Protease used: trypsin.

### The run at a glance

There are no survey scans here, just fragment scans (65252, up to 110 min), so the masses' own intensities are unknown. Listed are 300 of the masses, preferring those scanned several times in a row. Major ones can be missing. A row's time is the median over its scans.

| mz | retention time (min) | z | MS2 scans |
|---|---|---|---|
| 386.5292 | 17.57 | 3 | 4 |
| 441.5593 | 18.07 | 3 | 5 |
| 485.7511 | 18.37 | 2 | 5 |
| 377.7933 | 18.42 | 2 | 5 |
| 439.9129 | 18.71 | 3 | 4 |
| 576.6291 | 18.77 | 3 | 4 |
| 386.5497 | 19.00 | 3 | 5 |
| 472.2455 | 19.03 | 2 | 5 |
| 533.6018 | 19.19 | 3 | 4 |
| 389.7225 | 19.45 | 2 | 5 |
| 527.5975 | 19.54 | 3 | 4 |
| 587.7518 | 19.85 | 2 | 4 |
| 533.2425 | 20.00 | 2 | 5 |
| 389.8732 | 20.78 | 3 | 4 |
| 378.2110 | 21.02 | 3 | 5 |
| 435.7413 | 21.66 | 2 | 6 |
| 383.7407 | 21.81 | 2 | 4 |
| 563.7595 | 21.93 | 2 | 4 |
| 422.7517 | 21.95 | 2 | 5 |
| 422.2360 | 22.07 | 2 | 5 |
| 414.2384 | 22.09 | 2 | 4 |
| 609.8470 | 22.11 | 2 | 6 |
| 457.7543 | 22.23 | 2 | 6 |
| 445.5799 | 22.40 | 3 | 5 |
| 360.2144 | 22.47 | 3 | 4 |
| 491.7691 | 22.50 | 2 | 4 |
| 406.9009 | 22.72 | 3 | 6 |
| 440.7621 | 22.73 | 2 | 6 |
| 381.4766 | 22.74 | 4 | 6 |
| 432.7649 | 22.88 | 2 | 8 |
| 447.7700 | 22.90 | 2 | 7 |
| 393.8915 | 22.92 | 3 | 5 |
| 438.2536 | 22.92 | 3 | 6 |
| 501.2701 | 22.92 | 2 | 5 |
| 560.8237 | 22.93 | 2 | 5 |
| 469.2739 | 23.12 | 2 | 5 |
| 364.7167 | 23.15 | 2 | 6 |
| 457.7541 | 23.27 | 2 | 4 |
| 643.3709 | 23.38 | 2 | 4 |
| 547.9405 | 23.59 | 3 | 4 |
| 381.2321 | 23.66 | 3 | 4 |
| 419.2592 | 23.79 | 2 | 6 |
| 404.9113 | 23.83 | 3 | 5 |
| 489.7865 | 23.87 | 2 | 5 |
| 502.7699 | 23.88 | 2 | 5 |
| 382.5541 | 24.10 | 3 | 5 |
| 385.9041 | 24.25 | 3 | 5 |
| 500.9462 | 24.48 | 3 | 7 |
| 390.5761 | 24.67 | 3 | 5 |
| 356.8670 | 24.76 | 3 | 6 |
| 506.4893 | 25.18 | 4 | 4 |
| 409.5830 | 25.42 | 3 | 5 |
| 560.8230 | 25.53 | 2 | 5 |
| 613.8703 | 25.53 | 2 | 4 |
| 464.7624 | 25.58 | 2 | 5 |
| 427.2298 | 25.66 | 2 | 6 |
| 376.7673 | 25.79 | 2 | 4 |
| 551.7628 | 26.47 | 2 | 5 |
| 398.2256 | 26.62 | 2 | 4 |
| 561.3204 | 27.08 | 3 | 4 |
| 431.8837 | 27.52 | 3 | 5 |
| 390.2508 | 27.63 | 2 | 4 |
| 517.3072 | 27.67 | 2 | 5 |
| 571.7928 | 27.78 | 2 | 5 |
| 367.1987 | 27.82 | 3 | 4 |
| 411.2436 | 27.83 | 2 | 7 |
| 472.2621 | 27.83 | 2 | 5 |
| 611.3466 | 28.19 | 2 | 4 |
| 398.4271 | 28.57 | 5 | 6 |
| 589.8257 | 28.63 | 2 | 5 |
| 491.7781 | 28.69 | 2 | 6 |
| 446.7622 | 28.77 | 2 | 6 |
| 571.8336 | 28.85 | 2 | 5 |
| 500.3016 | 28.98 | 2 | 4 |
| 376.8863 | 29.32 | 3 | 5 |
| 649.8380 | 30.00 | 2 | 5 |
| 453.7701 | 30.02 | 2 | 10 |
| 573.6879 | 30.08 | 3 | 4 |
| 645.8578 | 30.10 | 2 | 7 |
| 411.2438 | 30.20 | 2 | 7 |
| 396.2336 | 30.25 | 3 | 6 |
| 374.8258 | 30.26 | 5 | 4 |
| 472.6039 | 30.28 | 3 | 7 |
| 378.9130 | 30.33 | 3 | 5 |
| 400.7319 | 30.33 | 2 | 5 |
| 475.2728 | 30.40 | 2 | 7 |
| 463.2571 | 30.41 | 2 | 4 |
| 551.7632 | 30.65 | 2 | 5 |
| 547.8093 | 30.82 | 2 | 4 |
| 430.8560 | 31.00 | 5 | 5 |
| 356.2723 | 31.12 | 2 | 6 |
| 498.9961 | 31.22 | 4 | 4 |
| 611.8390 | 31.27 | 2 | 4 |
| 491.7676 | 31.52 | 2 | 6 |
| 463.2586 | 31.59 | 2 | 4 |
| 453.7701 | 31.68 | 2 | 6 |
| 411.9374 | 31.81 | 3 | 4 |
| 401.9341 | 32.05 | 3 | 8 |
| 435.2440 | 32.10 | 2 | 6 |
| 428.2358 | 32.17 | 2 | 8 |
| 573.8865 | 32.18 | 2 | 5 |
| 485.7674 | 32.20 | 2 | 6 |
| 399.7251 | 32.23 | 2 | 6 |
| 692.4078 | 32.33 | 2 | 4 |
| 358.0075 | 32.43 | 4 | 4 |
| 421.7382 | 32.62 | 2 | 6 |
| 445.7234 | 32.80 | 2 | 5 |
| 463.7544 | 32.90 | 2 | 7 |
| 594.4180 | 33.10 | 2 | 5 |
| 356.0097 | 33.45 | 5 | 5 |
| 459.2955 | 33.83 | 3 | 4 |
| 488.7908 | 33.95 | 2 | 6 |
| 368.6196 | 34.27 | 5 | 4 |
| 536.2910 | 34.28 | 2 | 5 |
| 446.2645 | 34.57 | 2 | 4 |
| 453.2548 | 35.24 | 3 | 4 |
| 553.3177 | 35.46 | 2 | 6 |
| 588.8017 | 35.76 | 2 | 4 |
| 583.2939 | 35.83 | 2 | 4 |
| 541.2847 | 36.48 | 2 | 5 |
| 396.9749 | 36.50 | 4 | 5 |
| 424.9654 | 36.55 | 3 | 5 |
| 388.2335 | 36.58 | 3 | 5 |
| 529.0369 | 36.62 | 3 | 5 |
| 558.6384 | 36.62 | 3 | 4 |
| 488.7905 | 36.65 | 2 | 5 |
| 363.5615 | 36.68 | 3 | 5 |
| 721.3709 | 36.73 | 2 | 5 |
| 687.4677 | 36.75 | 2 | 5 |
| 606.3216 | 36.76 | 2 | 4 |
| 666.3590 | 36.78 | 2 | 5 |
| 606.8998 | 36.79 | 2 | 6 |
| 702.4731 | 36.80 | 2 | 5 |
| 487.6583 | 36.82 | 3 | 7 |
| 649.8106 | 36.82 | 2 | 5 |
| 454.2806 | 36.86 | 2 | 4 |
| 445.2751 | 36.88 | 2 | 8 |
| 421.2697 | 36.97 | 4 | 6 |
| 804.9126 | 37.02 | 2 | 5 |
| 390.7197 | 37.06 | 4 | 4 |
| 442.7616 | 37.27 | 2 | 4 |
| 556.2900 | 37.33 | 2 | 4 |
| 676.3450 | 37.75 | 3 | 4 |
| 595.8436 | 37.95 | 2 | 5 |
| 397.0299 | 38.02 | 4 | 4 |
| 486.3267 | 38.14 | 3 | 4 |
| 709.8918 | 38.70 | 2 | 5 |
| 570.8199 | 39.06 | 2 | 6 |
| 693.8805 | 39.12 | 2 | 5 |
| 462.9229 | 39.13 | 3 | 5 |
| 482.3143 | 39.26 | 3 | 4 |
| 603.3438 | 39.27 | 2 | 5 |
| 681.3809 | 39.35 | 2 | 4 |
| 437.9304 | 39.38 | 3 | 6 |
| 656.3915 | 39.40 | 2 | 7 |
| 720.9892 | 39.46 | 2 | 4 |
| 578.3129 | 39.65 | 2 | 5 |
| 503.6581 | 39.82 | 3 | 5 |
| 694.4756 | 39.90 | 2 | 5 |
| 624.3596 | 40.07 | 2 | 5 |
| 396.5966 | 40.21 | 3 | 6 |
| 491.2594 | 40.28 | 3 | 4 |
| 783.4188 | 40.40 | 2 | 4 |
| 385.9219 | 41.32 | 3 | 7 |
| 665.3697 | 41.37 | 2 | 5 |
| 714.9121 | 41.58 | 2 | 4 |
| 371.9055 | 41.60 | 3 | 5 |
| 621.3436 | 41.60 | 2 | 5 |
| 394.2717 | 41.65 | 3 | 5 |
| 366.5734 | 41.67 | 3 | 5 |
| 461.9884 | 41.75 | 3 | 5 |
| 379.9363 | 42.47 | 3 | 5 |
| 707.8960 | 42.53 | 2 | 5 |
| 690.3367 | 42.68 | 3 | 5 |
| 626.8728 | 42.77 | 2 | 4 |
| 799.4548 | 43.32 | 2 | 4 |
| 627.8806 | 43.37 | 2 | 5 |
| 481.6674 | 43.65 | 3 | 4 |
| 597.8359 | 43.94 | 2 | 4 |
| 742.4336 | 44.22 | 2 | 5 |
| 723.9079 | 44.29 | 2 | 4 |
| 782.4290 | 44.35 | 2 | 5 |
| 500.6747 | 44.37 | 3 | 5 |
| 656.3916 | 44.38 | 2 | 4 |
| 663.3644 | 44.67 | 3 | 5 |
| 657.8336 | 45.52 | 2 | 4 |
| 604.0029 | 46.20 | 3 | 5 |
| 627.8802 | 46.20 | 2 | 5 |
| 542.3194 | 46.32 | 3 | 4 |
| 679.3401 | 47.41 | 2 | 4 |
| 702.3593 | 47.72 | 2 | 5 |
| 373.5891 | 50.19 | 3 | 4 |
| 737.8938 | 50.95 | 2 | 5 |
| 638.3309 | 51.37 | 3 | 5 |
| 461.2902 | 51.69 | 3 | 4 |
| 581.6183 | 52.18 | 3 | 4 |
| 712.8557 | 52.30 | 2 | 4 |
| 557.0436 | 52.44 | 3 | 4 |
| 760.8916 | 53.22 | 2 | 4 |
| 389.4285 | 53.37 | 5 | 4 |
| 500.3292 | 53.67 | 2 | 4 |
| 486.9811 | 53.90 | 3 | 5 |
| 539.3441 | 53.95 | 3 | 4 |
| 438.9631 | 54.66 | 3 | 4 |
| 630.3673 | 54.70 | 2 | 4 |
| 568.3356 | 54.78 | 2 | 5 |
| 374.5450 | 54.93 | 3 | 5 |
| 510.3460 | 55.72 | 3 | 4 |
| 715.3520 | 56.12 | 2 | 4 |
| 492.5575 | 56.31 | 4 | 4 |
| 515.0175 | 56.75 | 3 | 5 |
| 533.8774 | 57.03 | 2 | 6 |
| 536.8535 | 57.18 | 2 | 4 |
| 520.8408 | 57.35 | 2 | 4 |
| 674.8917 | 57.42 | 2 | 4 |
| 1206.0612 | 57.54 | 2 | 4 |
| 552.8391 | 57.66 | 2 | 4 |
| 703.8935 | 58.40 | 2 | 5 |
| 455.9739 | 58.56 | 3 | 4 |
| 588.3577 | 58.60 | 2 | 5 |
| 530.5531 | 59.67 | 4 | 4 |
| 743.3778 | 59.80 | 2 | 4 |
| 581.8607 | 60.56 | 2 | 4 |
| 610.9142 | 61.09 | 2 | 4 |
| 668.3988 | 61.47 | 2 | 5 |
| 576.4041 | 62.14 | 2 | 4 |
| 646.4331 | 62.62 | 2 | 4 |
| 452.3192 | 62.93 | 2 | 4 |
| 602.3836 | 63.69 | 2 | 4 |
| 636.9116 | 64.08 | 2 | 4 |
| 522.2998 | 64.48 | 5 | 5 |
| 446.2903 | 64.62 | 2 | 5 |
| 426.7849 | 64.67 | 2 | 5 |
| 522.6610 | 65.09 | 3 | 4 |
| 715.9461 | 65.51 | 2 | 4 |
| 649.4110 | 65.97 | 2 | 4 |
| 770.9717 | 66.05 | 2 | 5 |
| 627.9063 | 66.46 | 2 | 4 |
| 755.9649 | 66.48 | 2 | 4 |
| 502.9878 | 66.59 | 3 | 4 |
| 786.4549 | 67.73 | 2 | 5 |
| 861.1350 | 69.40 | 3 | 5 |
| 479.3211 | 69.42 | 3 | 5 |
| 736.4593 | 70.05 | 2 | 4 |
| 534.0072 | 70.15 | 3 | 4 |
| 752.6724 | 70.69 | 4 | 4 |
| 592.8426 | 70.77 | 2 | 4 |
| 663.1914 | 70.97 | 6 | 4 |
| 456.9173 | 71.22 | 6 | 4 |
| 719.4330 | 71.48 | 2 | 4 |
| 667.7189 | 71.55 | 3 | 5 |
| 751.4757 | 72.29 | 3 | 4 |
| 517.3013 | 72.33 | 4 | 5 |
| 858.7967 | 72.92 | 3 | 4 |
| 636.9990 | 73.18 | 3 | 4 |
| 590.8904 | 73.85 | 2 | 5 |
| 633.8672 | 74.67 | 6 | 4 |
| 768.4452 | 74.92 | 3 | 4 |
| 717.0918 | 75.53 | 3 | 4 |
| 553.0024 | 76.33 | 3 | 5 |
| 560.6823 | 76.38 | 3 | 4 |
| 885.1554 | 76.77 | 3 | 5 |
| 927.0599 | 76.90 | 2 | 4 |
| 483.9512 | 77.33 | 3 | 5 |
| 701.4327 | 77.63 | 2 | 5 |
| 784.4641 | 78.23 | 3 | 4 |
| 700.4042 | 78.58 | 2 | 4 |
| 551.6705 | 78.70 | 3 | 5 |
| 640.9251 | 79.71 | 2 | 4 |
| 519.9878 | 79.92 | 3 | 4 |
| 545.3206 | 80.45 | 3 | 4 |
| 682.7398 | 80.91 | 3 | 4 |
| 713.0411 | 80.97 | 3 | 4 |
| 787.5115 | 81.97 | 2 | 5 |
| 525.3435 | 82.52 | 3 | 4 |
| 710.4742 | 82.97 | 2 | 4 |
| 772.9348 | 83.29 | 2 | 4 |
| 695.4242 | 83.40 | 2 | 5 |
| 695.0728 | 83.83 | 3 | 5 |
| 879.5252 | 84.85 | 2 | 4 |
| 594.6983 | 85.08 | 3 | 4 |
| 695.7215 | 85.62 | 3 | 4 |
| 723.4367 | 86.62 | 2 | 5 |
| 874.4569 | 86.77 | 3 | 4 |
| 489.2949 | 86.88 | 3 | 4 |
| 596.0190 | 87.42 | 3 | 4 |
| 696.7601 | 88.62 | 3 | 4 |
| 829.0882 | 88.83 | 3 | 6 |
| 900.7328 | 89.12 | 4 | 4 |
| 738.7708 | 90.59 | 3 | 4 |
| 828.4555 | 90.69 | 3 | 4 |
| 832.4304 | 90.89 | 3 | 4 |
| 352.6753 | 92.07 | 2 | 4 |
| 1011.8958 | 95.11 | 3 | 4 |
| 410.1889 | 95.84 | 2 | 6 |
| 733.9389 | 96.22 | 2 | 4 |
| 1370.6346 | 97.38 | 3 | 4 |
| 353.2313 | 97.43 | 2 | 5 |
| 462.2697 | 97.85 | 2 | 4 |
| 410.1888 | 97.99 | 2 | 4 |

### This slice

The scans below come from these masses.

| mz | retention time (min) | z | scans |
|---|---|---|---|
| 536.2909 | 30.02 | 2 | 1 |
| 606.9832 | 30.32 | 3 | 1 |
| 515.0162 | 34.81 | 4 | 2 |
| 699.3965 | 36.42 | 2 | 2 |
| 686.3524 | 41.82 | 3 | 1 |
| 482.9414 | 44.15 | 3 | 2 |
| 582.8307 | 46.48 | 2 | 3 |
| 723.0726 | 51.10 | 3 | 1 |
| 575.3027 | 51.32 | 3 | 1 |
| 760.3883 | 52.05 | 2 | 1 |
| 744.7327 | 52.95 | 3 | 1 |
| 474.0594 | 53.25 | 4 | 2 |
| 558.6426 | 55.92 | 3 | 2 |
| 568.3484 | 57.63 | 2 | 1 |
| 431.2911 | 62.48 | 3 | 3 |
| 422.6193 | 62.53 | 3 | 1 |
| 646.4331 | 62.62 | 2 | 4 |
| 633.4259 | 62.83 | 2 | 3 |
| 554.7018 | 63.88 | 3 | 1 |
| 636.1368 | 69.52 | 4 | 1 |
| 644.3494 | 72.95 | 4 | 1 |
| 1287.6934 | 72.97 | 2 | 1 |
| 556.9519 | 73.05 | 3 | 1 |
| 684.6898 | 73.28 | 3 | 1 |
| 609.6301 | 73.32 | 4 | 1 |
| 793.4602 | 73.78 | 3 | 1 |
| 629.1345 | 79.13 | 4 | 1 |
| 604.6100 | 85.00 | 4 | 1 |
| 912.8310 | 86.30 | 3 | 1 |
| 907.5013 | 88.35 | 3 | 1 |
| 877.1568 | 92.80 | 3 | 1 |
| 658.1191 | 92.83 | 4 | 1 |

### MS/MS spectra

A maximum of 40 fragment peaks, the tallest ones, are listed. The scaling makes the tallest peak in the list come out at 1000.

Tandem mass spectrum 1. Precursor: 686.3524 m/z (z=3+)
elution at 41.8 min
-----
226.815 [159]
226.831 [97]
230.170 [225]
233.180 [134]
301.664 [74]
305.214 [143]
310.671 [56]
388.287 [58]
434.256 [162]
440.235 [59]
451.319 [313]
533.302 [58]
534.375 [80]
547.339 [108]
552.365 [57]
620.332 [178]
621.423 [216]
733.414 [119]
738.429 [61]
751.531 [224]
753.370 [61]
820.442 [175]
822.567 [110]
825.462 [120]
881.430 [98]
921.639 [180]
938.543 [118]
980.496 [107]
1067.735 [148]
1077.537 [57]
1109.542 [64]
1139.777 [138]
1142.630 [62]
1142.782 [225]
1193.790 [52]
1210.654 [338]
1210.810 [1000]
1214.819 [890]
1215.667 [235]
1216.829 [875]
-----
Peptide call: [TMTpro]-NNSLSQEVQNAQHQR (confidence 90%)
Fragment annotation: 305.214 -> cleaved tag | 440.235 -> y3 | 533.302 -> b2 | 620.332 -> b3 | 733.414 -> b4 | 753.370 -> y6 | 820.442 -> b5 | 881.430 -> y7 | 980.496 -> y8 | 1077.537 -> b7 | 1109.542 -> y9

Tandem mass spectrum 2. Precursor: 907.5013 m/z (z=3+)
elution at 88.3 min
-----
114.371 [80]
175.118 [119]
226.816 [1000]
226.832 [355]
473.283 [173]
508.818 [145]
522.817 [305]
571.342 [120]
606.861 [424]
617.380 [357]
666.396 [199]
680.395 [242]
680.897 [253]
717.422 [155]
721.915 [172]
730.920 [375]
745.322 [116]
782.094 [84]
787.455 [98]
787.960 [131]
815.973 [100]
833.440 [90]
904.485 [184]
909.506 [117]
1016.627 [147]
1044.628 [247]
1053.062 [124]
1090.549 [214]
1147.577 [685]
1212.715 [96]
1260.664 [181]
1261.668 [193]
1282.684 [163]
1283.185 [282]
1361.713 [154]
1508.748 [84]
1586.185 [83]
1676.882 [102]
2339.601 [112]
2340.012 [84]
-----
Peptide call: [TMTpro]-LRGWQVPAFTLGGEATDIVVMR (confidence 99%)
Fragment annotation: 175.118 -> y1 | 473.283 -> b5²⁺ | 522.817 -> b6²⁺ | 571.342 -> b7²⁺ | 606.861 -> b8²⁺ | 617.380 -> y5 | 680.395 -> b9²⁺ | 680.897 -> b9²⁺ iso1 | 721.915 -> b10-H2O²⁺ | 730.920 -> b10²⁺ | 787.455 -> b11²⁺ | 787.960 -> b11²⁺ iso1 | 815.973 -> b12²⁺ | 904.485 -> y8 | 1016.627 -> a6 | 1044.628 -> b6 | 1090.549 -> y10 | 1147.577 -> y11 | 1212.715 -> b8 | 1260.664 -> y12 | 1261.668 -> y12 iso1 | 1361.713 -> y13

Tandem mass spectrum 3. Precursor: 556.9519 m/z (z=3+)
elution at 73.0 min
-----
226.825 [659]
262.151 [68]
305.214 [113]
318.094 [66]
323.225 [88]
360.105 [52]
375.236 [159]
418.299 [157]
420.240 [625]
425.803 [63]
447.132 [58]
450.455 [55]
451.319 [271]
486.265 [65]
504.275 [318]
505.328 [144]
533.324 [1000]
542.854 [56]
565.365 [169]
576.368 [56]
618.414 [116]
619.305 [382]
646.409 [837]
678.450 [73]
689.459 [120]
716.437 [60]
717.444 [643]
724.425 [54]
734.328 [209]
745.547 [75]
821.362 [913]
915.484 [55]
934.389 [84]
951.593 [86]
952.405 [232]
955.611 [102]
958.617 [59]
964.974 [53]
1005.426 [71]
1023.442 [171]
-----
Peptide call: [TMTpro]-DLLAMSDDELSR (confidence 99%)
Fragment annotation: 262.151 -> y2 | 305.214 -> cleaved tag | 318.094 -> int SDD | 360.105 -> int DDE | 375.236 -> y3 | 420.240 -> b1 | 447.132 -> int SDDE | 486.265 -> y4-H2O | 504.275 -> y4 | 505.328 -> a2 | 533.324 -> b2 | 618.414 -> a3 | 619.305 -> y5 | 646.409 -> b3 | 717.444 -> b4 | 734.328 -> y6 | 821.362 -> y7 | 934.389 -> y8-H2O | 952.405 -> y8 | 1005.426 -> y9-H2O | 1023.442 -> y9

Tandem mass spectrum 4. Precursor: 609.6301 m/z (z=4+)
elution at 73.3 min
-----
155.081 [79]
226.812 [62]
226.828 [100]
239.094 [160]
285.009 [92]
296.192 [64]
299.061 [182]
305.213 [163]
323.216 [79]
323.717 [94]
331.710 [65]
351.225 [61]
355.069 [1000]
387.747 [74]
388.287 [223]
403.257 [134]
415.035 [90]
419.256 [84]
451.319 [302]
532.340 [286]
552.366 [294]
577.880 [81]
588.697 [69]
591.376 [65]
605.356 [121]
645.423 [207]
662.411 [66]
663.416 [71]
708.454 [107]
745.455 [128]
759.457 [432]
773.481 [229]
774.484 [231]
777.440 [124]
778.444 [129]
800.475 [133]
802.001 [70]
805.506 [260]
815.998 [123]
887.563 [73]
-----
Peptide call: IAFRQLALDGK[TMTpro]LPGVTK[TMTpro] (confidence 90%)
Fragment annotation: 305.213 -> cleaved tag | 403.257 -> y5²⁺ | 451.319 -> y1 | 552.366 -> y2 | 605.356 -> int DGK[TMTpro] | 708.454 -> y4 | 759.457 -> b11²⁺ | 800.475 -> b7 | 805.506 -> y5 | 815.998 -> b12²⁺

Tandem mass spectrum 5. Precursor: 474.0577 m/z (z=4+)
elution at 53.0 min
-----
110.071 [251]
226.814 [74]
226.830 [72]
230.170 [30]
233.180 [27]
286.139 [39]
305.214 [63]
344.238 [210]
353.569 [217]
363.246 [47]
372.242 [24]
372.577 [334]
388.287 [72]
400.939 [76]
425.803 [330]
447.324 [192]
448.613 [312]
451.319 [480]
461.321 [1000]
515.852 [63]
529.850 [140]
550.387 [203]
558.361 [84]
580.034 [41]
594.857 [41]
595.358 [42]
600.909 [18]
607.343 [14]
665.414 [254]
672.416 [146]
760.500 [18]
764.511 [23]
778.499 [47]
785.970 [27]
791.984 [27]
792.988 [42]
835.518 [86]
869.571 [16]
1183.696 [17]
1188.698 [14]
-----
Peptide call: [TMTpro]-LK[TMTpro]AHGLDVK[TMTpro] (confidence 99%)
Fragment annotation: 110.071 -> imm. H | 286.139 -> int GLD | 305.214 -> cleaved tag | 353.569 -> b4³⁺ | 372.577 -> b5³⁺ | 425.803 -> b2²⁺ | 448.613 -> b7³⁺ | 451.319 -> y1 | 461.321 -> b3²⁺ | 529.850 -> b4²⁺ | 550.387 -> y2 | 558.361 -> b5²⁺ | 665.414 -> y3 | 672.416 -> b7²⁺ | 778.499 -> y4 | 835.518 -> y5

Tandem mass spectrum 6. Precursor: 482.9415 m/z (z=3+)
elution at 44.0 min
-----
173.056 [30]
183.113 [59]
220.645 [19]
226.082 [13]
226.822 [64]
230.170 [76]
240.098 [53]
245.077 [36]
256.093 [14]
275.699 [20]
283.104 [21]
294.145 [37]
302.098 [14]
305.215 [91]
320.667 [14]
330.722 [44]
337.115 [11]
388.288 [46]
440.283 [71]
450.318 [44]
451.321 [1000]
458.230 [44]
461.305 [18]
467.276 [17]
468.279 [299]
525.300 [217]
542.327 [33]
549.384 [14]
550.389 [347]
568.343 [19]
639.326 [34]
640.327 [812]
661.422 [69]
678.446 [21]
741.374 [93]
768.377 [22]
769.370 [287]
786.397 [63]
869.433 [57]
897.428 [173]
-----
Peptide call: [TMTpro]-YGDEQVK[TMTpro] (confidence 99%)
Fragment annotation: 173.056 -> int GD | 245.077 -> int DE | 275.699 -> y2²⁺ | 302.098 -> int GDE | 305.215 -> cleaved tag | 440.283 -> a1 | 451.321 -> y1 | 468.279 -> b1 | 525.300 -> b2 | 550.389 -> y2 | 640.327 -> b3 | 661.422 -> y3-NH3 | 678.446 -> y3 | 741.374 -> a4 | 769.370 -> b4 | 869.433 -> a5 | 897.428 -> b5

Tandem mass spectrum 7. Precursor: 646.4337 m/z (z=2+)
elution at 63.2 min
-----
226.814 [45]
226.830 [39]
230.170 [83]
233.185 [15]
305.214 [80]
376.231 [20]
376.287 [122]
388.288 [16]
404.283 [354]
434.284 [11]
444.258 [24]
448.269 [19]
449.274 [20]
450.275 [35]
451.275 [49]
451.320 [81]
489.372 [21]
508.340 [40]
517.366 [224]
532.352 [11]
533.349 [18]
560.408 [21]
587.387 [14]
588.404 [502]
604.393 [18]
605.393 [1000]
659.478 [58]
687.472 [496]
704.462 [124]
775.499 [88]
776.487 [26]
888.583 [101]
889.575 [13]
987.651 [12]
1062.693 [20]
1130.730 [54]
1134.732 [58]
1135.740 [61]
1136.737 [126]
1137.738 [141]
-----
Peptide call: [TMTpro]-VIAVPGK[TMTpro] (confidence 99%)
Fragment annotation: 305.214 -> cleaved tag | 376.287 -> a1 | 404.283 -> b1 | 451.320 -> y1 | 489.372 -> a2 | 508.340 -> y2 | 517.366 -> b2 | 560.408 -> a3 | 587.387 -> y3-H2O | 588.404 -> b3 | 605.393 -> y3 | 659.478 -> a4 | 687.472 -> b4 | 704.462 -> y4 | 775.499 -> y5 | 888.583 -> y6

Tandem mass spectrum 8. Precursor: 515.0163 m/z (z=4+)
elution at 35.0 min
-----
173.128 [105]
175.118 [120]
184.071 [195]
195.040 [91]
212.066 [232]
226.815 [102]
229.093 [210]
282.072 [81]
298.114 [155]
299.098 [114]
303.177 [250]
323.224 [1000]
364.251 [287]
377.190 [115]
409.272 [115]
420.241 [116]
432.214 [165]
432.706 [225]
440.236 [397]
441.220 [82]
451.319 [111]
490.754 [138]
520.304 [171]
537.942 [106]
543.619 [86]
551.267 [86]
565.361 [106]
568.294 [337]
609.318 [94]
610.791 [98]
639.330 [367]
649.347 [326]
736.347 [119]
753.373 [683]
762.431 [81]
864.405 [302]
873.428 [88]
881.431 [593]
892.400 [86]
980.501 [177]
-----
Same neutral mass as scan 1, at another charge, but 7 min earlier. The peaks in common include that scan's y3, y6, y7 and y8.
Peptide call: [TMTpro]-NNSLSQEVQNAQHQR (confidence 99%)
Fragment annotation: 175.118 -> y1 | 303.177 -> y2 | 377.190 -> y6²⁺ | 432.706 -> y7-NH3²⁺ | 440.236 -> y3 | 441.220 -> y7²⁺ | 490.754 -> y8²⁺ | 551.267 -> y4-NH3 | 568.294 -> y4 | 610.791 -> y10-NH3²⁺ | 639.330 -> y5 | 736.347 -> y6-NH3 | 753.373 -> y6 | 864.405 -> y7-NH3 | 881.431 -> y7 | 980.501 -> y8

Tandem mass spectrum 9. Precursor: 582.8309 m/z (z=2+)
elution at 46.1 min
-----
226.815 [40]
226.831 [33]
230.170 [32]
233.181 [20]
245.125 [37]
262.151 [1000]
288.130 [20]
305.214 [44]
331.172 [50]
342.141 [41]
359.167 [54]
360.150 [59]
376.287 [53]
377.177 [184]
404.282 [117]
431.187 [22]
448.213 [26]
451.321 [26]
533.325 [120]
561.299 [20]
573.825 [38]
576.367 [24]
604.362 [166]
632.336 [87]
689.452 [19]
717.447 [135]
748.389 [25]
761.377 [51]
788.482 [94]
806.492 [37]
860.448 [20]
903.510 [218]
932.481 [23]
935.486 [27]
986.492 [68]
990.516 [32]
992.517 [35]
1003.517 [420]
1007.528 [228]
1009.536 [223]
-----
Peptide call: [TMTpro]-VEALAN[Deamidated]SR (confidence 99%)
Fragment annotation: 245.125 -> y2-NH3 | 262.151 -> y2 | 305.214 -> cleaved tag | 359.167 -> y3-H2O | 360.150 -> y3-NH3 | 376.287 -> a1 | 377.177 -> y3 | 404.282 -> b1 | 431.187 -> y4-NH3 | 448.213 -> y4 | 533.325 -> b2 | 561.299 -> y5 | 573.825 -> p-H2O²⁺ | 576.367 -> a3 | 604.362 -> b3 | 632.336 -> y6 | 689.452 -> a4 | 717.447 -> b4 | 761.377 -> y7 | 788.482 -> b5 | 903.510 -> b6

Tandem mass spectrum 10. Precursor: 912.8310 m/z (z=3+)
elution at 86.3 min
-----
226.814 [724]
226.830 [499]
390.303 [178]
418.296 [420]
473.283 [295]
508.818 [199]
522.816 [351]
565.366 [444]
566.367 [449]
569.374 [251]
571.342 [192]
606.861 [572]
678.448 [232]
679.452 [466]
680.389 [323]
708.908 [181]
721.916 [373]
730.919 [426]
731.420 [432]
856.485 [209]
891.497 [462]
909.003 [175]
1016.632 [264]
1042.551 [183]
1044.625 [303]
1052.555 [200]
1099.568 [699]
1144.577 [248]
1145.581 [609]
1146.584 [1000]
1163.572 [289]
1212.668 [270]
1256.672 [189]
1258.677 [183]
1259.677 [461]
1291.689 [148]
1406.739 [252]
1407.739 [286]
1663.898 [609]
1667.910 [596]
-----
Against scan 2, the neutral mass is about 15.99 Da heavier. Shared peaks include that scan's b5²⁺, b6, b6²⁺, b7²⁺, b8²⁺, b9²⁺ and b10²⁺. Moved by the same mass: that scan's y11 to 1163.572.
Peptide call: [TMTpro]-LRGWQVPAFTLGGEATDIVVM[Oxidation]R (confidence 90%)
Fragment annotation: 390.303 -> a1 | 418.296 -> b1 | 473.283 -> b5²⁺ | 522.816 -> b6²⁺ | 569.374 -> y5-CH4SO | 571.342 -> b7²⁺ | 606.861 -> b8²⁺ | 680.389 -> b9²⁺ | 721.916 -> b10-H2O²⁺ | 730.919 -> b10²⁺ | 731.420 -> b10²⁺ iso1 | 856.485 -> y8-CH4SO | 891.497 -> p-CH4SO³⁺ | 909.003 -> b14²⁺ | 1016.632 -> a6 | 1042.551 -> y10-CH4SO | 1044.625 -> b6 | 1052.555 -> b17²⁺ | 1099.568 -> y11-CH4SO | 1163.572 -> y11

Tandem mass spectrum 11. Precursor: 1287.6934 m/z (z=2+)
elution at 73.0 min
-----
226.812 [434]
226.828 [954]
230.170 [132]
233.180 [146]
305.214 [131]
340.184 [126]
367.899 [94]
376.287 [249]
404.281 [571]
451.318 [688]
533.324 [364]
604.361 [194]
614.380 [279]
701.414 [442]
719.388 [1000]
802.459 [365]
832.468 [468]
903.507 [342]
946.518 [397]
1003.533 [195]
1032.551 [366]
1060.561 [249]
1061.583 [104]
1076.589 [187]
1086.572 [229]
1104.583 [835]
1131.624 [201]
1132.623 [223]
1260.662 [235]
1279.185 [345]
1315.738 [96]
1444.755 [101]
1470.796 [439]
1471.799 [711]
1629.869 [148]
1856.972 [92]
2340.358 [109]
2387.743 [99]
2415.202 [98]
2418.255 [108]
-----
Peptide call: [TMTpro]-VEADLNGTPIEVETTSYK[TMTpro] (confidence 99%)
Fragment annotation: 305.214 -> cleaved tag | 340.184 -> int PIE | 376.287 -> a1 | 404.281 -> b1 | 451.318 -> y1 | 533.324 -> b2 | 604.361 -> b3 | 614.380 -> y2 | 701.414 -> y3 | 719.388 -> b4 | 802.459 -> y4 | 832.468 -> b5 | 903.507 -> y5 | 946.518 -> b6 | 1003.533 -> b7 | 1032.551 -> y6 | 1076.589 -> a8 | 1086.572 -> b8-H2O | 1104.583 -> b8 | 1131.624 -> y7 | 1132.623 -> y7 iso1 | 1260.662 -> y8 | 1279.185 -> p-NH3²⁺ | 1470.796 -> y10 | 1471.799 -> y10 iso1

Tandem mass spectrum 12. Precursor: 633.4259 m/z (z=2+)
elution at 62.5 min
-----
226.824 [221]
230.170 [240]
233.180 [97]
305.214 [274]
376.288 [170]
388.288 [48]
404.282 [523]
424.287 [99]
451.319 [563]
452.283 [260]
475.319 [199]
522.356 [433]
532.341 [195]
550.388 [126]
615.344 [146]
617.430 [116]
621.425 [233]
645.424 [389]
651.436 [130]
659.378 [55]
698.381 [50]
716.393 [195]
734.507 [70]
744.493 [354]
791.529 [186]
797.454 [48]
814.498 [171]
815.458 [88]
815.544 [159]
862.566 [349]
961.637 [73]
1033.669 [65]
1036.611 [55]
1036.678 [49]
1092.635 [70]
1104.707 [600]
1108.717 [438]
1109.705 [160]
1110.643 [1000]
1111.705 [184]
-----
Peptide call: [TMTpro]-VAGLVAK[TMTpro] (confidence 99%)
Fragment annotation: 305.214 -> cleaved tag | 376.288 -> a1 | 404.282 -> b1 | 451.319 -> y1 | 475.319 -> b2 | 522.356 -> y2 | 532.341 -> b3 | 617.430 -> a4 | 621.425 -> y3 | 645.424 -> b4 | 734.507 -> y4 | 744.493 -> b5 | 791.529 -> y5 | 862.566 -> y6

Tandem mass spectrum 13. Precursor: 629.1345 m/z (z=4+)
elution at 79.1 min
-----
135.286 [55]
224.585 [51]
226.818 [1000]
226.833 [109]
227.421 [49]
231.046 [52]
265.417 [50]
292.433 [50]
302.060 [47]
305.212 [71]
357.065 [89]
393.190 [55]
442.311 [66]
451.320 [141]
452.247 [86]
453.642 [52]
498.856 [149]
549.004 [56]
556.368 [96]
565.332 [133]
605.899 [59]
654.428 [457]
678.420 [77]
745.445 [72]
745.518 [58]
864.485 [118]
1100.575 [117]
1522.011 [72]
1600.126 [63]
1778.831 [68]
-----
Peptide call: [TMTpro]-M[Oxidation]LIEGLTQPVDLK[TMTpro]K[TMTpro] (confidence 99%)
Fragment annotation: 305.212 -> cleaved tag | 442.311 -> y2²⁺ | 451.320 -> y1 | 452.247 -> b1 | 498.856 -> y3²⁺ | 556.368 -> y4²⁺ | 565.332 -> b2 | 605.899 -> y5²⁺ | 654.428 -> y6²⁺ | 678.420 -> b3 | 864.485 -> b5

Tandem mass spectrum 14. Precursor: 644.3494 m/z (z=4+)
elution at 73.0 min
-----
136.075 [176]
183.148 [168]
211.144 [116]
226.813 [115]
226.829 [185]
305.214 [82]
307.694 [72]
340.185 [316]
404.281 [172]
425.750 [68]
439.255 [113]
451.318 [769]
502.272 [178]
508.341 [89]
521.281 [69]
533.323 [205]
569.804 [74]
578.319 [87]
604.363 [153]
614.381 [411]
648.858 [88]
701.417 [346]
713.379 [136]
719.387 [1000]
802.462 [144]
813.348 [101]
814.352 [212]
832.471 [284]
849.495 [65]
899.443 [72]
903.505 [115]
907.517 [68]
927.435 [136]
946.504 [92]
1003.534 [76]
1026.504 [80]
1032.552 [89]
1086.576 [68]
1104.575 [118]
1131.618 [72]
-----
Same neutral mass as scan 11, in a different charge state and at about the same time. The peaks in common include scan 11's b8, y1, y2, y3, y4, y5, y6 and y7.
Peptide call: [TMTpro]-VEADLNGTPIEVETTSYK[TMTpro] (confidence 99%)
Fragment annotation: 136.075 -> imm. Y | 183.148 -> int PI-CO | 211.144 -> int PI | 305.214 -> cleaved tag | 307.694 -> y2²⁺ | 340.185 -> int PIE | 404.281 -> b1 | 439.255 -> int PIEV | 451.318 -> y1 | 533.323 -> b2 | 604.363 -> b3 | 614.381 -> y2 | 701.417 -> y3 | 719.387 -> b4 | 802.462 -> y4 | 832.471 -> b5 | 903.505 -> y5 | 946.504 -> b6 | 1003.534 -> b7 | 1032.552 -> y6 | 1086.576 -> b8-H2O | 1104.575 -> b8 | 1131.618 -> y7

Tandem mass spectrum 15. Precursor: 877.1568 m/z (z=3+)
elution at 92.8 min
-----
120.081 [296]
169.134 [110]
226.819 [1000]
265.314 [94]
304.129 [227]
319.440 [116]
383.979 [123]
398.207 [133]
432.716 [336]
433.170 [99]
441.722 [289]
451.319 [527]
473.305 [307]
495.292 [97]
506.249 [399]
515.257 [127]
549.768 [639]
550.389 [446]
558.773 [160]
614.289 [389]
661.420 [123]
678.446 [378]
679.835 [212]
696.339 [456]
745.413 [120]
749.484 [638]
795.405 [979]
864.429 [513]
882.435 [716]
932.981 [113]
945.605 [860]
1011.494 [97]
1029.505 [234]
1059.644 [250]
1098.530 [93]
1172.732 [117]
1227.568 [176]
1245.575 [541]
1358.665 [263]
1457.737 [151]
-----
Peptide call: [TMTpro]-MEMVSFSELVLNPVAQVK[TMTpro] (confidence 99%)
Fragment annotation: 120.081 -> imm. F | 451.319 -> y1 | 473.305 -> y6²⁺ | 495.292 -> int PVAQV | 550.389 -> y2 | 661.420 -> y3-NH3 | 678.446 -> y3 | 696.339 -> b3 | 749.484 -> y4 | 795.405 -> b4 | 864.429 -> b5-H2O | 882.435 -> b5 | 945.605 -> y6 | 1011.494 -> b6-H2O | 1029.505 -> b6 | 1059.644 -> y7 | 1098.530 -> b7-H2O | 1172.732 -> y8 | 1227.568 -> b8-H2O | 1245.575 -> b8 | 1358.665 -> b9 | 1457.737 -> b10

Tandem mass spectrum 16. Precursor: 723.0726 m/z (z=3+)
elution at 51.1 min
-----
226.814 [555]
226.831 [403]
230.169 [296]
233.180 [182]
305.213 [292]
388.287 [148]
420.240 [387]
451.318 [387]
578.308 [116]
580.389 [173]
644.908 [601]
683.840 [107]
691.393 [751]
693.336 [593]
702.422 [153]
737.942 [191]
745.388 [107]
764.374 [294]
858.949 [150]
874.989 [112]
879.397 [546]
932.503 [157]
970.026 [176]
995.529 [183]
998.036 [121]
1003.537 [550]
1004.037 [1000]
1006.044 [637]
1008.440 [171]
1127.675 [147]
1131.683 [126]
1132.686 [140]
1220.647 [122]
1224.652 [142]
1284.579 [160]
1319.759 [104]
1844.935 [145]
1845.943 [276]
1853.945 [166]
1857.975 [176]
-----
Peptide call: [TMTpro]-DSADAN[Deamidated]EYLK[TMTpro]K[TMTpro] (confidence 99%)
Fragment annotation: 305.213 -> cleaved tag | 420.240 -> b1 | 451.318 -> y1 | 578.308 -> b3 | 580.389 -> y4²⁺ | 644.908 -> y5²⁺ | 693.336 -> b4 | 702.422 -> y6²⁺ | 737.942 -> y7²⁺ | 764.374 -> b5 | 858.949 -> b10²⁺ | 879.397 -> b6 | 1008.440 -> b7 | 1284.579 -> b9

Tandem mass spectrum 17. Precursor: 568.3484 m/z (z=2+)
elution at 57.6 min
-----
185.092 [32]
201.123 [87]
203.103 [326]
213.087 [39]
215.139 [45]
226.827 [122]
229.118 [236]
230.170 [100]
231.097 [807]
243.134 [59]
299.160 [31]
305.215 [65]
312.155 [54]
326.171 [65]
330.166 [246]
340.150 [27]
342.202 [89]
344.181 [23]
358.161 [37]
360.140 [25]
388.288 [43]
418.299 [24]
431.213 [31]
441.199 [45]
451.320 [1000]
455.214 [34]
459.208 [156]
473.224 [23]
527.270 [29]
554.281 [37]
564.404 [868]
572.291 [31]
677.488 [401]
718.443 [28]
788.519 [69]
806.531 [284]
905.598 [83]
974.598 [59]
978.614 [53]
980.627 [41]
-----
Peptide call: TEVELLK[TMTpro] (confidence 99%)
Fragment annotation: 201.123 -> int EV-CO | 203.103 -> a2 | 213.087 -> b2-H2O | 215.139 -> int EL-CO | 229.118 -> int EV | 231.097 -> b2 | 243.134 -> int EL | 305.215 -> cleaved tag | 312.155 -> b3-H2O | 330.166 -> b3 | 340.150 -> int EVE-H2O | 342.202 -> int VEL | 358.161 -> int EVE | 431.213 -> a4 | 441.199 -> b4-H2O | 451.320 -> y1 | 459.208 -> b4 | 554.281 -> b5-H2O | 564.404 -> y2 | 572.291 -> b5 | 677.488 -> y3 | 788.519 -> y4-H2O | 806.531 -> y4 | 905.598 -> y5

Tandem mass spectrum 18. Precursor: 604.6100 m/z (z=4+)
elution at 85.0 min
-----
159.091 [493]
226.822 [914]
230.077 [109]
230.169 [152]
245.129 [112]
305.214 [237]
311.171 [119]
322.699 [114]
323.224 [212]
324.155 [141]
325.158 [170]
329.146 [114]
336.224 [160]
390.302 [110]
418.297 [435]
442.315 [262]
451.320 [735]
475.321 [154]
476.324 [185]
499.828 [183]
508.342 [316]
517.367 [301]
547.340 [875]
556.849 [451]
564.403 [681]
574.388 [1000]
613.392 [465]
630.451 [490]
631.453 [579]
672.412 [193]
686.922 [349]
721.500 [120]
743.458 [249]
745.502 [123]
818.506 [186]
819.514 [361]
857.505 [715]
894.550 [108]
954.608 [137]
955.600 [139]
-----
Peptide call: [TMTpro]-IEPVNWFLNDK[TMTpro]K[TMTpro] (confidence 99%)
Fragment annotation: 159.091 -> imm. W | 230.077 -> int ND | 305.214 -> cleaved tag | 311.171 -> int PVN | 390.302 -> a1 | 418.297 -> b1 | 442.315 -> y2²⁺ | 451.320 -> y1 | 499.828 -> y3²⁺ | 547.340 -> b2 | 556.849 -> y4²⁺ | 613.392 -> y5²⁺ | 686.922 -> y6²⁺ | 743.458 -> b4 | 857.505 -> b5

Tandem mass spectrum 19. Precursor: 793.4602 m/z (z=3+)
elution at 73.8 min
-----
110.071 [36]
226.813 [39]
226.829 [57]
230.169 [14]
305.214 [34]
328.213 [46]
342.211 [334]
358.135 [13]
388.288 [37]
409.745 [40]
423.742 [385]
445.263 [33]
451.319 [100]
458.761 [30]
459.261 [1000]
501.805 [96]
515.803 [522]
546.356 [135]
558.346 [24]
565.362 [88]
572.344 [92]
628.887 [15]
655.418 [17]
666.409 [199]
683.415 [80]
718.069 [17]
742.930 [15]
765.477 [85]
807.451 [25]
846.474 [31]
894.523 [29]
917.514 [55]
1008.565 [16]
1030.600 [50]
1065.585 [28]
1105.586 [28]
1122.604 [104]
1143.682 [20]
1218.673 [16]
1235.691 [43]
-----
Peptide call: [TMTpro]-LGAHYALILGGNEVTNK[TMTpro] (confidence 50%); [TMTpro]-IGAHYALILGGNEVTNK[TMTpro] (confidence 50%)
Mass alone cannot separate the I and L versions.
Fragment annotation (first sequence): 110.071 -> imm. H | 305.214 -> cleaved tag | 342.211 -> b4²⁺ | 358.135 -> int GGNE | 423.742 -> b5²⁺ | 451.319 -> y1 | 459.261 -> b6²⁺ | 515.803 -> b7²⁺ | 546.356 -> b3 | 565.362 -> y2 | 572.344 -> b8²⁺ | 628.887 -> b9²⁺ | 655.418 -> a4 | 666.409 -> y3 | 683.415 -> b4 | 742.930 -> b12²⁺ | 765.477 -> y4 | 807.451 -> b13²⁺ | 846.474 -> b5 | 894.523 -> y5 | 917.514 -> b6 | 1008.565 -> y6 | 1030.600 -> b7 | 1065.585 -> y7 | 1105.586 -> y8-NH3 | 1122.604 -> y8 | 1143.682 -> b8 | 1218.673 -> y9-NH3 | 1235.691 -> y9

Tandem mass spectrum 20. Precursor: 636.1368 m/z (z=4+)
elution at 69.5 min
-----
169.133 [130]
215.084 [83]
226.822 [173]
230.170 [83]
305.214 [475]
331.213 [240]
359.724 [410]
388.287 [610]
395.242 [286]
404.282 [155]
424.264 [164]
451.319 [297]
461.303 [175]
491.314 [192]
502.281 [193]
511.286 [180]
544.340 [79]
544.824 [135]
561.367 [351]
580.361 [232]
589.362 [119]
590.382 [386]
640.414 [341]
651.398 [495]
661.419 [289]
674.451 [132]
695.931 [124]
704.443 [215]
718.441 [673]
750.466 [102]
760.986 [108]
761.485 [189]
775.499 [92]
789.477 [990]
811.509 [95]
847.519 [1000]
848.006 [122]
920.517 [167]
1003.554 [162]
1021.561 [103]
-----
Peptide call: [TMTpro]-VSVAGAMTLQK[TMTpro]PVAEK[TMTpro] (confidence 99%)
Fragment annotation: 305.214 -> cleaved tag | 404.282 -> b1 | 424.264 -> y5²⁺ | 451.319 -> y1 | 491.314 -> b2 | 561.367 -> int QK[TMTpro] | 580.361 -> y2 | 590.382 -> b3 | 640.414 -> y6²⁺ | 651.398 -> y3 | 661.419 -> b4 | 674.451 -> int LQK[TMTpro] | 695.931 -> y7-NH3²⁺ | 704.443 -> y7²⁺ | 718.441 -> b5 | 750.466 -> y4 | 760.986 -> y8²⁺ | 761.485 -> a6 | 775.499 -> int TLQK[TMTpro] | 789.477 -> b6 | 811.509 -> y9²⁺ | 847.519 -> y5 | 848.006 -> b11²⁺ | 920.517 -> b7 | 1003.554 -> b8-H2O | 1021.561 -> b8

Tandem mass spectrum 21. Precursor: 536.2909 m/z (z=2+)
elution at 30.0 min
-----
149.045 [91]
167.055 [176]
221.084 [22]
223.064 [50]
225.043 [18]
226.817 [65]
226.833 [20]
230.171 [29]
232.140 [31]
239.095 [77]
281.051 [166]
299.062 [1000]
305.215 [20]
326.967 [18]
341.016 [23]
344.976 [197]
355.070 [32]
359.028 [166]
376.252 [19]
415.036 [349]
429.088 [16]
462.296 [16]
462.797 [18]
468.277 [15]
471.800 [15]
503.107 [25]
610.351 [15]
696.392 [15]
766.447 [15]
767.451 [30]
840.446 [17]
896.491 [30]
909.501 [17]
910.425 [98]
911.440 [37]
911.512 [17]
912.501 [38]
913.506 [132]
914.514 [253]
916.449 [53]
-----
Peptide call: [TMTpro]-YAATEGR (confidence 90%)
Fragment annotation: 232.140 -> y2 | 305.215 -> cleaved tag | 468.277 -> b1 | 610.351 -> b3 | 840.446 -> b5

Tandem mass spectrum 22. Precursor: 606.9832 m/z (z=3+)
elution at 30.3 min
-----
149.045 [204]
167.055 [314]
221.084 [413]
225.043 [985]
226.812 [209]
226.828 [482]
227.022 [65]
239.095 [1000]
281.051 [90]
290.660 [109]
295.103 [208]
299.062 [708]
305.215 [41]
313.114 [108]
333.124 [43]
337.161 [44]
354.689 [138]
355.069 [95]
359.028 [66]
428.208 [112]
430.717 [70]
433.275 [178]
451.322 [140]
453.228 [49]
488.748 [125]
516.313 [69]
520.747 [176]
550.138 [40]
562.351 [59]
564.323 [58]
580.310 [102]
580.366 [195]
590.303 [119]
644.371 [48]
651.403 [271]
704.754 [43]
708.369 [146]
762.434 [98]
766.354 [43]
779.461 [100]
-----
Peptide call: [TMTpro]-QM[Oxidation]QM[Oxidation]NAQAEK[TMTpro] (confidence 99%)
Fragment annotation: 305.215 -> cleaved tag | 433.275 -> b1 | 451.322 -> y1 | 516.313 -> b2-CH4SO | 562.351 -> y2-H2O | 580.310 -> b2 | 580.366 -> y2 | 644.371 -> b3-CH4SO | 651.403 -> y3 | 708.369 -> b3 | 762.434 -> y4-NH3 | 779.461 -> y4

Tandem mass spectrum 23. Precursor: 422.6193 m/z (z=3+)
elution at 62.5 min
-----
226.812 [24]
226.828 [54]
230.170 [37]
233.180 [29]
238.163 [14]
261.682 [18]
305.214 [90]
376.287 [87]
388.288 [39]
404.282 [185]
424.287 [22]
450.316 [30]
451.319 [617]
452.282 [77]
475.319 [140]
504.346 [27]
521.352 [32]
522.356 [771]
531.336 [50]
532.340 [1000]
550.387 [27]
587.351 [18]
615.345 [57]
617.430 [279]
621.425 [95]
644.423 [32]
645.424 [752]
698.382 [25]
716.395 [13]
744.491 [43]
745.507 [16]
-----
Same neutral mass as scan 12, in a different charge state and at about the same time. Recurring here: that scan's b1, b2, b3, b4, b5, y1, y2 and y3.
Peptide call: [TMTpro]-VAGLVAK[TMTpro] (confidence 99%)
Fragment annotation: 261.682 -> y2²⁺ | 305.214 -> cleaved tag | 376.287 -> a1 | 404.282 -> b1 | 451.319 -> y1 | 475.319 -> b2 | 504.346 -> a3 | 522.356 -> y2 | 532.340 -> b3 | 617.430 -> a4 | 621.425 -> y3 | 645.424 -> b4 | 744.491 -> b5

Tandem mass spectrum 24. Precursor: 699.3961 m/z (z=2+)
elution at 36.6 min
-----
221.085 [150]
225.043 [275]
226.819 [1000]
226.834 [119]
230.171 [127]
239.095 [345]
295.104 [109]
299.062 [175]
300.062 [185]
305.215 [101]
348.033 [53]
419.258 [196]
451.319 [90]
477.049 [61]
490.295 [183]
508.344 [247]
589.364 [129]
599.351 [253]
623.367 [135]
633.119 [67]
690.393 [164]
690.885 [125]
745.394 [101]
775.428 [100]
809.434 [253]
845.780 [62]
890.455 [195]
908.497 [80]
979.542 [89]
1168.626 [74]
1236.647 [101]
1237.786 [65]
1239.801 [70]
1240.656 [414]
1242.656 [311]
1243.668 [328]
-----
Peptide call: [TMTpro]-NAVGEN[Deamidated]GK[TMTpro] (confidence 99%)
Fragment annotation: 305.215 -> cleaved tag | 419.258 -> b1 | 451.319 -> y1 | 490.295 -> b2 | 508.344 -> y2 | 589.364 -> b3 | 623.367 -> y3 | 690.393 -> p-H2O²⁺ | 690.885 -> p-NH3²⁺ | 775.428 -> b5 | 809.434 -> y5 | 890.455 -> b6 | 908.497 -> y6 | 979.542 -> y7

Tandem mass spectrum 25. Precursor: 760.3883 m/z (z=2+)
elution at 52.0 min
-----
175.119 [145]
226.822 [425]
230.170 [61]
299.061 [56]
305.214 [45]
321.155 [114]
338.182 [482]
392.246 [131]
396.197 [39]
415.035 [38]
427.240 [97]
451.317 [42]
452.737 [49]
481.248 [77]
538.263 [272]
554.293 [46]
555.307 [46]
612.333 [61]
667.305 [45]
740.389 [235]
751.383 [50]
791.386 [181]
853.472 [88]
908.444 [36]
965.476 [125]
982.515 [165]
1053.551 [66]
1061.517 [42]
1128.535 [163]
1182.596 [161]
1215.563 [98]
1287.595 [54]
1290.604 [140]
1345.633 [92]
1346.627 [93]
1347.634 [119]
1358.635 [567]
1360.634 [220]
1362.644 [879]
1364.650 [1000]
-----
Peptide call: [TMTpro]-SYGQLEAEYR (confidence 99%)
Fragment annotation: 175.119 -> y1 | 305.214 -> cleaved tag | 321.155 -> y2-NH3 | 338.182 -> y2 | 392.246 -> b1 | 538.263 -> y4 | 555.307 -> b2 | 612.333 -> b3 | 667.305 -> y5 | 740.389 -> b4 | 751.383 -> p-H2O²⁺ | 853.472 -> b5 | 908.444 -> y7 | 965.476 -> y8 | 982.515 -> b6 | 1053.551 -> b7 | 1128.535 -> y9 | 1182.596 -> b8

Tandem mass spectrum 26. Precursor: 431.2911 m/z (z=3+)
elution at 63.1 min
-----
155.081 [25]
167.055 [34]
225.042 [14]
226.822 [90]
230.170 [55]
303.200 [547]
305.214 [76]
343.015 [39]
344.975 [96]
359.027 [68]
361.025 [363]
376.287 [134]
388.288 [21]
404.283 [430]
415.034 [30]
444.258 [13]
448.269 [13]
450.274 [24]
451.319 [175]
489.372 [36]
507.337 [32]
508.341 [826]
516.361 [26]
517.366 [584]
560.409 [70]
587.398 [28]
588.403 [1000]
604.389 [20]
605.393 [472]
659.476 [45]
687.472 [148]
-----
The same neutral mass as scan 7, at another charge and at about the same time. Shared peaks include scan 7's b1, b2, b3, b4, y1, y2 and y3.
Peptide call: [TMTpro]-VIAVPGK[TMTpro] (confidence 99%)
Fragment annotation: 155.081 -> int PG | 303.200 -> y3²⁺ | 305.214 -> cleaved tag | 376.287 -> a1 | 404.283 -> b1 | 451.319 -> y1 | 489.372 -> a2 | 508.341 -> y2 | 517.366 -> b2 | 560.409 -> a3 | 588.403 -> b3 | 605.393 -> y3 | 659.476 -> a4 | 687.472 -> b4

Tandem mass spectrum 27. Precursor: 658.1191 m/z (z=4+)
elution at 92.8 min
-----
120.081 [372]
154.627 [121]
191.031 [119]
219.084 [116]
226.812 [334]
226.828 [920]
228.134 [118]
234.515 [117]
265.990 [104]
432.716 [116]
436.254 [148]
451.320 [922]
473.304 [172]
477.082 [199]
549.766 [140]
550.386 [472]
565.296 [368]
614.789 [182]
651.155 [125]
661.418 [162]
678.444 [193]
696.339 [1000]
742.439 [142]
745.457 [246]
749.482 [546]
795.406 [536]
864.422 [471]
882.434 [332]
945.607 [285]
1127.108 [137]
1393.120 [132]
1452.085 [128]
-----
The same neutral mass as scan 15, at another charge and at about the same time. Shared peaks include scan 15's b4, b5, y1, y2, y3, y4, y6 and y6²⁺.
Peptide call: [TMTpro]-MEMVSFSELVLNPVAQVK[TMTpro] (confidence 99%)
Fragment annotation: 120.081 -> imm. F | 228.134 -> int LN | 436.254 -> b1 | 451.320 -> y1 | 473.304 -> y6²⁺ | 550.386 -> y2 | 565.296 -> b2 | 661.418 -> y3-NH3 | 678.444 -> y3 | 696.339 -> b3 | 749.482 -> y4 | 795.406 -> b4 | 864.422 -> b5-H2O | 882.434 -> b5 | 945.607 -> y6

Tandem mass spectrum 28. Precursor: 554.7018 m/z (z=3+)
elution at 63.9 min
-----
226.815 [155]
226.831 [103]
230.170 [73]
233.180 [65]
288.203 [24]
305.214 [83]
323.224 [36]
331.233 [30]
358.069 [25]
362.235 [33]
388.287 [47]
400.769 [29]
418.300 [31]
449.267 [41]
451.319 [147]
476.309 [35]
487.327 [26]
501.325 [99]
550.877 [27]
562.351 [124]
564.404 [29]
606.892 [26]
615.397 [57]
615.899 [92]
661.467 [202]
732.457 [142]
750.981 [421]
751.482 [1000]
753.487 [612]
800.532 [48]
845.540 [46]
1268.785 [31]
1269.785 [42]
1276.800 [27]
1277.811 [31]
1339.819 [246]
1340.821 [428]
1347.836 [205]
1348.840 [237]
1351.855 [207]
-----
Peptide call: [TMTpro]-GSIVAIRPIK[TMTpro] (confidence 99%)
Fragment annotation: 305.214 -> cleaved tag | 331.233 -> y3²⁺ | 362.235 -> b1 | 400.769 -> y4-NH3²⁺ | 449.267 -> b2 | 451.319 -> y1 | 501.325 -> b7²⁺ | 550.877 -> y7²⁺ | 562.351 -> b3 | 564.404 -> y2 | 732.457 -> b5 | 800.532 -> y4-NH3 | 845.540 -> b6

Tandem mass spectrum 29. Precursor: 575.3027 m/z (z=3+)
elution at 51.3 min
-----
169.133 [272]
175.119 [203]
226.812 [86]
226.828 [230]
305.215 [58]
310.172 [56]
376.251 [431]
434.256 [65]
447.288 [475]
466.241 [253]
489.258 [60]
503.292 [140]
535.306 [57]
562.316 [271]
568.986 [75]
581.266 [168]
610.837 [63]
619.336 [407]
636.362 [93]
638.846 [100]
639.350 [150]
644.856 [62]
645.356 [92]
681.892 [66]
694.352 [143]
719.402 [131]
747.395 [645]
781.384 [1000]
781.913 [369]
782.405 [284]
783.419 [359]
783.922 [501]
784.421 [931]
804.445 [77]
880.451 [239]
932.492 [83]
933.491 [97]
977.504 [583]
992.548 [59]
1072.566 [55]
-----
Peptide call: [TMTpro]-AAN[Deamidated]GQPVSLDQYR (confidence 99%)
Fragment annotation: 175.119 -> y1 | 305.215 -> cleaved tag | 376.251 -> b1 | 447.288 -> b2 | 466.241 -> y3 | 489.258 -> y8²⁺ | 562.316 -> b3 | 581.266 -> y4 | 619.336 -> b4 | 694.352 -> y5 | 719.402 -> a5 | 747.395 -> b5 | 781.384 -> y6 | 880.451 -> y7 | 977.504 -> y8

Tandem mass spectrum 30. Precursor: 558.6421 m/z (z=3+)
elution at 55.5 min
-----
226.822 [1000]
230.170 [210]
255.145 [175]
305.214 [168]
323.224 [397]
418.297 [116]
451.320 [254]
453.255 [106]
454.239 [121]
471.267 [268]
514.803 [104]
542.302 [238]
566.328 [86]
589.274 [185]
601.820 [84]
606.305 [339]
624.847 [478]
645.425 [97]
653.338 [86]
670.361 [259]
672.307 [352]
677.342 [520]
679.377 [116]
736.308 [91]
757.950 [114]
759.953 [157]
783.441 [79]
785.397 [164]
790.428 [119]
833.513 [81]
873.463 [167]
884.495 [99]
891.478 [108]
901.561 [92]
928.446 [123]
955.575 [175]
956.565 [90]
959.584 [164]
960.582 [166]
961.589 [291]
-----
Peptide call: [TMTpro]-N[Deamidated]ADALTLQAPAQR (confidence 95%)
Fragment annotation: 305.214 -> cleaved tag | 453.255 -> y4-H2O | 454.239 -> y4-NH3 | 471.267 -> y4 | 542.302 -> y5 | 589.274 -> b3-NH3 | 606.305 -> b3 | 653.338 -> y6-NH3 | 670.361 -> y6 | 677.342 -> b4 | 783.441 -> y7 | 790.428 -> b5 | 873.463 -> b6-H2O | 884.495 -> y8 | 891.478 -> b6

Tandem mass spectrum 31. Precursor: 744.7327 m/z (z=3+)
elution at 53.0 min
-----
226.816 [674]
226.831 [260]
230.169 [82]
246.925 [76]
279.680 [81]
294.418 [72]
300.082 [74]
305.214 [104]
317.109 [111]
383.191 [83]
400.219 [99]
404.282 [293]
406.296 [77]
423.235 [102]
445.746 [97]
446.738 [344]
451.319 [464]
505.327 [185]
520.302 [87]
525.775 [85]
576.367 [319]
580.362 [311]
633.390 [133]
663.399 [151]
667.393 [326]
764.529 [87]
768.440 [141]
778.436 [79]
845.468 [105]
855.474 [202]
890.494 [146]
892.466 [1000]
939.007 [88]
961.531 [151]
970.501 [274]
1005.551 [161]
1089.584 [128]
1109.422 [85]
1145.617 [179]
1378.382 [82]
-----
Peptide call: [TMTpro]-VTASNDIGTVDSTSEK[TMTpro] (confidence 99%)
Fragment annotation: 305.214 -> cleaved tag | 317.109 -> int SND | 404.282 -> b1 | 451.319 -> y1 | 505.327 -> b2 | 576.367 -> b3 | 580.362 -> y2 | 663.399 -> b4 | 667.393 -> y3 | 768.440 -> y4 | 855.474 -> y5 | 892.466 -> b6 | 970.501 -> y6 | 1005.551 -> b7 | 1145.617 -> b9-H2O

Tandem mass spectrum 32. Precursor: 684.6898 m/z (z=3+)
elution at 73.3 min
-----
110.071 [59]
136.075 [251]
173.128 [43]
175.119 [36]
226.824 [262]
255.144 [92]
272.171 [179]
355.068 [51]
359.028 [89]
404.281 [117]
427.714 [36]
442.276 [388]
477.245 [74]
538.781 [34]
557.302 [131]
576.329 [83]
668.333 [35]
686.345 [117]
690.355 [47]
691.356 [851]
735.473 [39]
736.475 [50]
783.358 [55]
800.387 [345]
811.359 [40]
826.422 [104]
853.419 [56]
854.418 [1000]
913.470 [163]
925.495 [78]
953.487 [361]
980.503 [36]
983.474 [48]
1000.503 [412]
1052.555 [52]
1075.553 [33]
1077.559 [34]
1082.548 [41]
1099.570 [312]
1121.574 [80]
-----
Peptide call: [TMTpro]-VGDDYVVSLNEDGLPR (confidence 99%)
Fragment annotation: 136.075 -> imm. Y | 175.119 -> y1 | 255.144 -> y2-NH3 | 272.171 -> y2 | 404.281 -> b1 | 442.276 -> y4 | 557.302 -> y5 | 576.329 -> b3 | 668.333 -> y6-H2O | 686.345 -> y6 | 691.356 -> b4 | 783.358 -> y7-NH3 | 800.387 -> y7 | 826.422 -> a5 | 854.418 -> b5 | 913.470 -> y8 | 925.495 -> a6 | 953.487 -> b6 | 983.474 -> y9-NH3 | 1000.503 -> y9 | 1052.555 -> b7 | 1082.548 -> y10-NH3 | 1099.570 -> y10 | 1121.574 -> b8-H2O

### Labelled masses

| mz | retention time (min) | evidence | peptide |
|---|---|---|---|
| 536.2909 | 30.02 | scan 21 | [TMTpro]-YAATEGR |
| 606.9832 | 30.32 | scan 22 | [TMTpro]-QM[Oxidation]QM[Oxidation]NAQAEK[TMTpro] |
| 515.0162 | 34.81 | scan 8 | [TMTpro]-NNSLSQEVQNAQHQR |
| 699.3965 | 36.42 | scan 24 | [TMTpro]-NAVGEN[Deamidated]GK[TMTpro] |
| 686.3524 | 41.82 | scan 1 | [TMTpro]-NNSLSQEVQNAQHQR |
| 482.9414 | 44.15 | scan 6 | [TMTpro]-YGDEQVK[TMTpro] |
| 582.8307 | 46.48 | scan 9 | [TMTpro]-VEALAN[Deamidated]SR |
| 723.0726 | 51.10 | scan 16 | [TMTpro]-DSADAN[Deamidated]EYLK[TMTpro]K[TMTpro] |
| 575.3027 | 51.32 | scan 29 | [TMTpro]-AAN[Deamidated]GQPVSLDQYR |
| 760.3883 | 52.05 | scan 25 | [TMTpro]-SYGQLEAEYR |
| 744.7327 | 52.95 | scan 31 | [TMTpro]-VTASNDIGTVDSTSEK[TMTpro] |
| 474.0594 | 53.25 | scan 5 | [TMTpro]-LK[TMTpro]AHGLDVK[TMTpro] |
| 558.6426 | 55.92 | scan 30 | [TMTpro]-N[Deamidated]ADALTLQAPAQR |
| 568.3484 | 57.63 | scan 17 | TEVELLK[TMTpro] |
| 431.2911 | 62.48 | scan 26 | [TMTpro]-VIAVPGK[TMTpro] |
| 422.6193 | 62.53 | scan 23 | [TMTpro]-VAGLVAK[TMTpro] |
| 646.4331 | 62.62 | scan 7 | [TMTpro]-VIAVPGK[TMTpro] |
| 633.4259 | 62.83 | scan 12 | [TMTpro]-VAGLVAK[TMTpro] |
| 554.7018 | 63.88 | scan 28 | [TMTpro]-GSIVAIRPIK[TMTpro] |
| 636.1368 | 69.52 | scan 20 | [TMTpro]-VSVAGAMTLQK[TMTpro]PVAEK[TMTpro] |
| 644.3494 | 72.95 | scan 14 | [TMTpro]-VEADLNGTPIEVETTSYK[TMTpro] |
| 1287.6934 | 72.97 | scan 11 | [TMTpro]-VEADLNGTPIEVETTSYK[TMTpro] |
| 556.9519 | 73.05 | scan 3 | [TMTpro]-DLLAMSDDELSR |
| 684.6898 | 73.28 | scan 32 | [TMTpro]-VGDDYVVSLNEDGLPR |
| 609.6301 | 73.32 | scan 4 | IAFRQLALDGK[TMTpro]LPGVTK[TMTpro] |
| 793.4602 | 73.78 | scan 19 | [TMTpro]-LGAHYALILGGNEVTNK[TMTpro] (I or L uncertain) |
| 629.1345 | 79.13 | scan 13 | [TMTpro]-M[Oxidation]LIEGLTQPVDLK[TMTpro]K[TMTpro] |
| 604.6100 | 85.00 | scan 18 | [TMTpro]-IEPVNWFLNDK[TMTpro]K[TMTpro] |
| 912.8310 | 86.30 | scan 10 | [TMTpro]-LRGWQVPAFTLGGEATDIVVM[Oxidation]R |
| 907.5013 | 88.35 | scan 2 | [TMTpro]-LRGWQVPAFTLGGEATDIVVMR |
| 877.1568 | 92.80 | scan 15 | [TMTpro]-MEMVSFSELVLNPVAQVK[TMTpro] |
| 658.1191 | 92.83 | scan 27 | [TMTpro]-MEMVSFSELVLNPVAQVK[TMTpro] |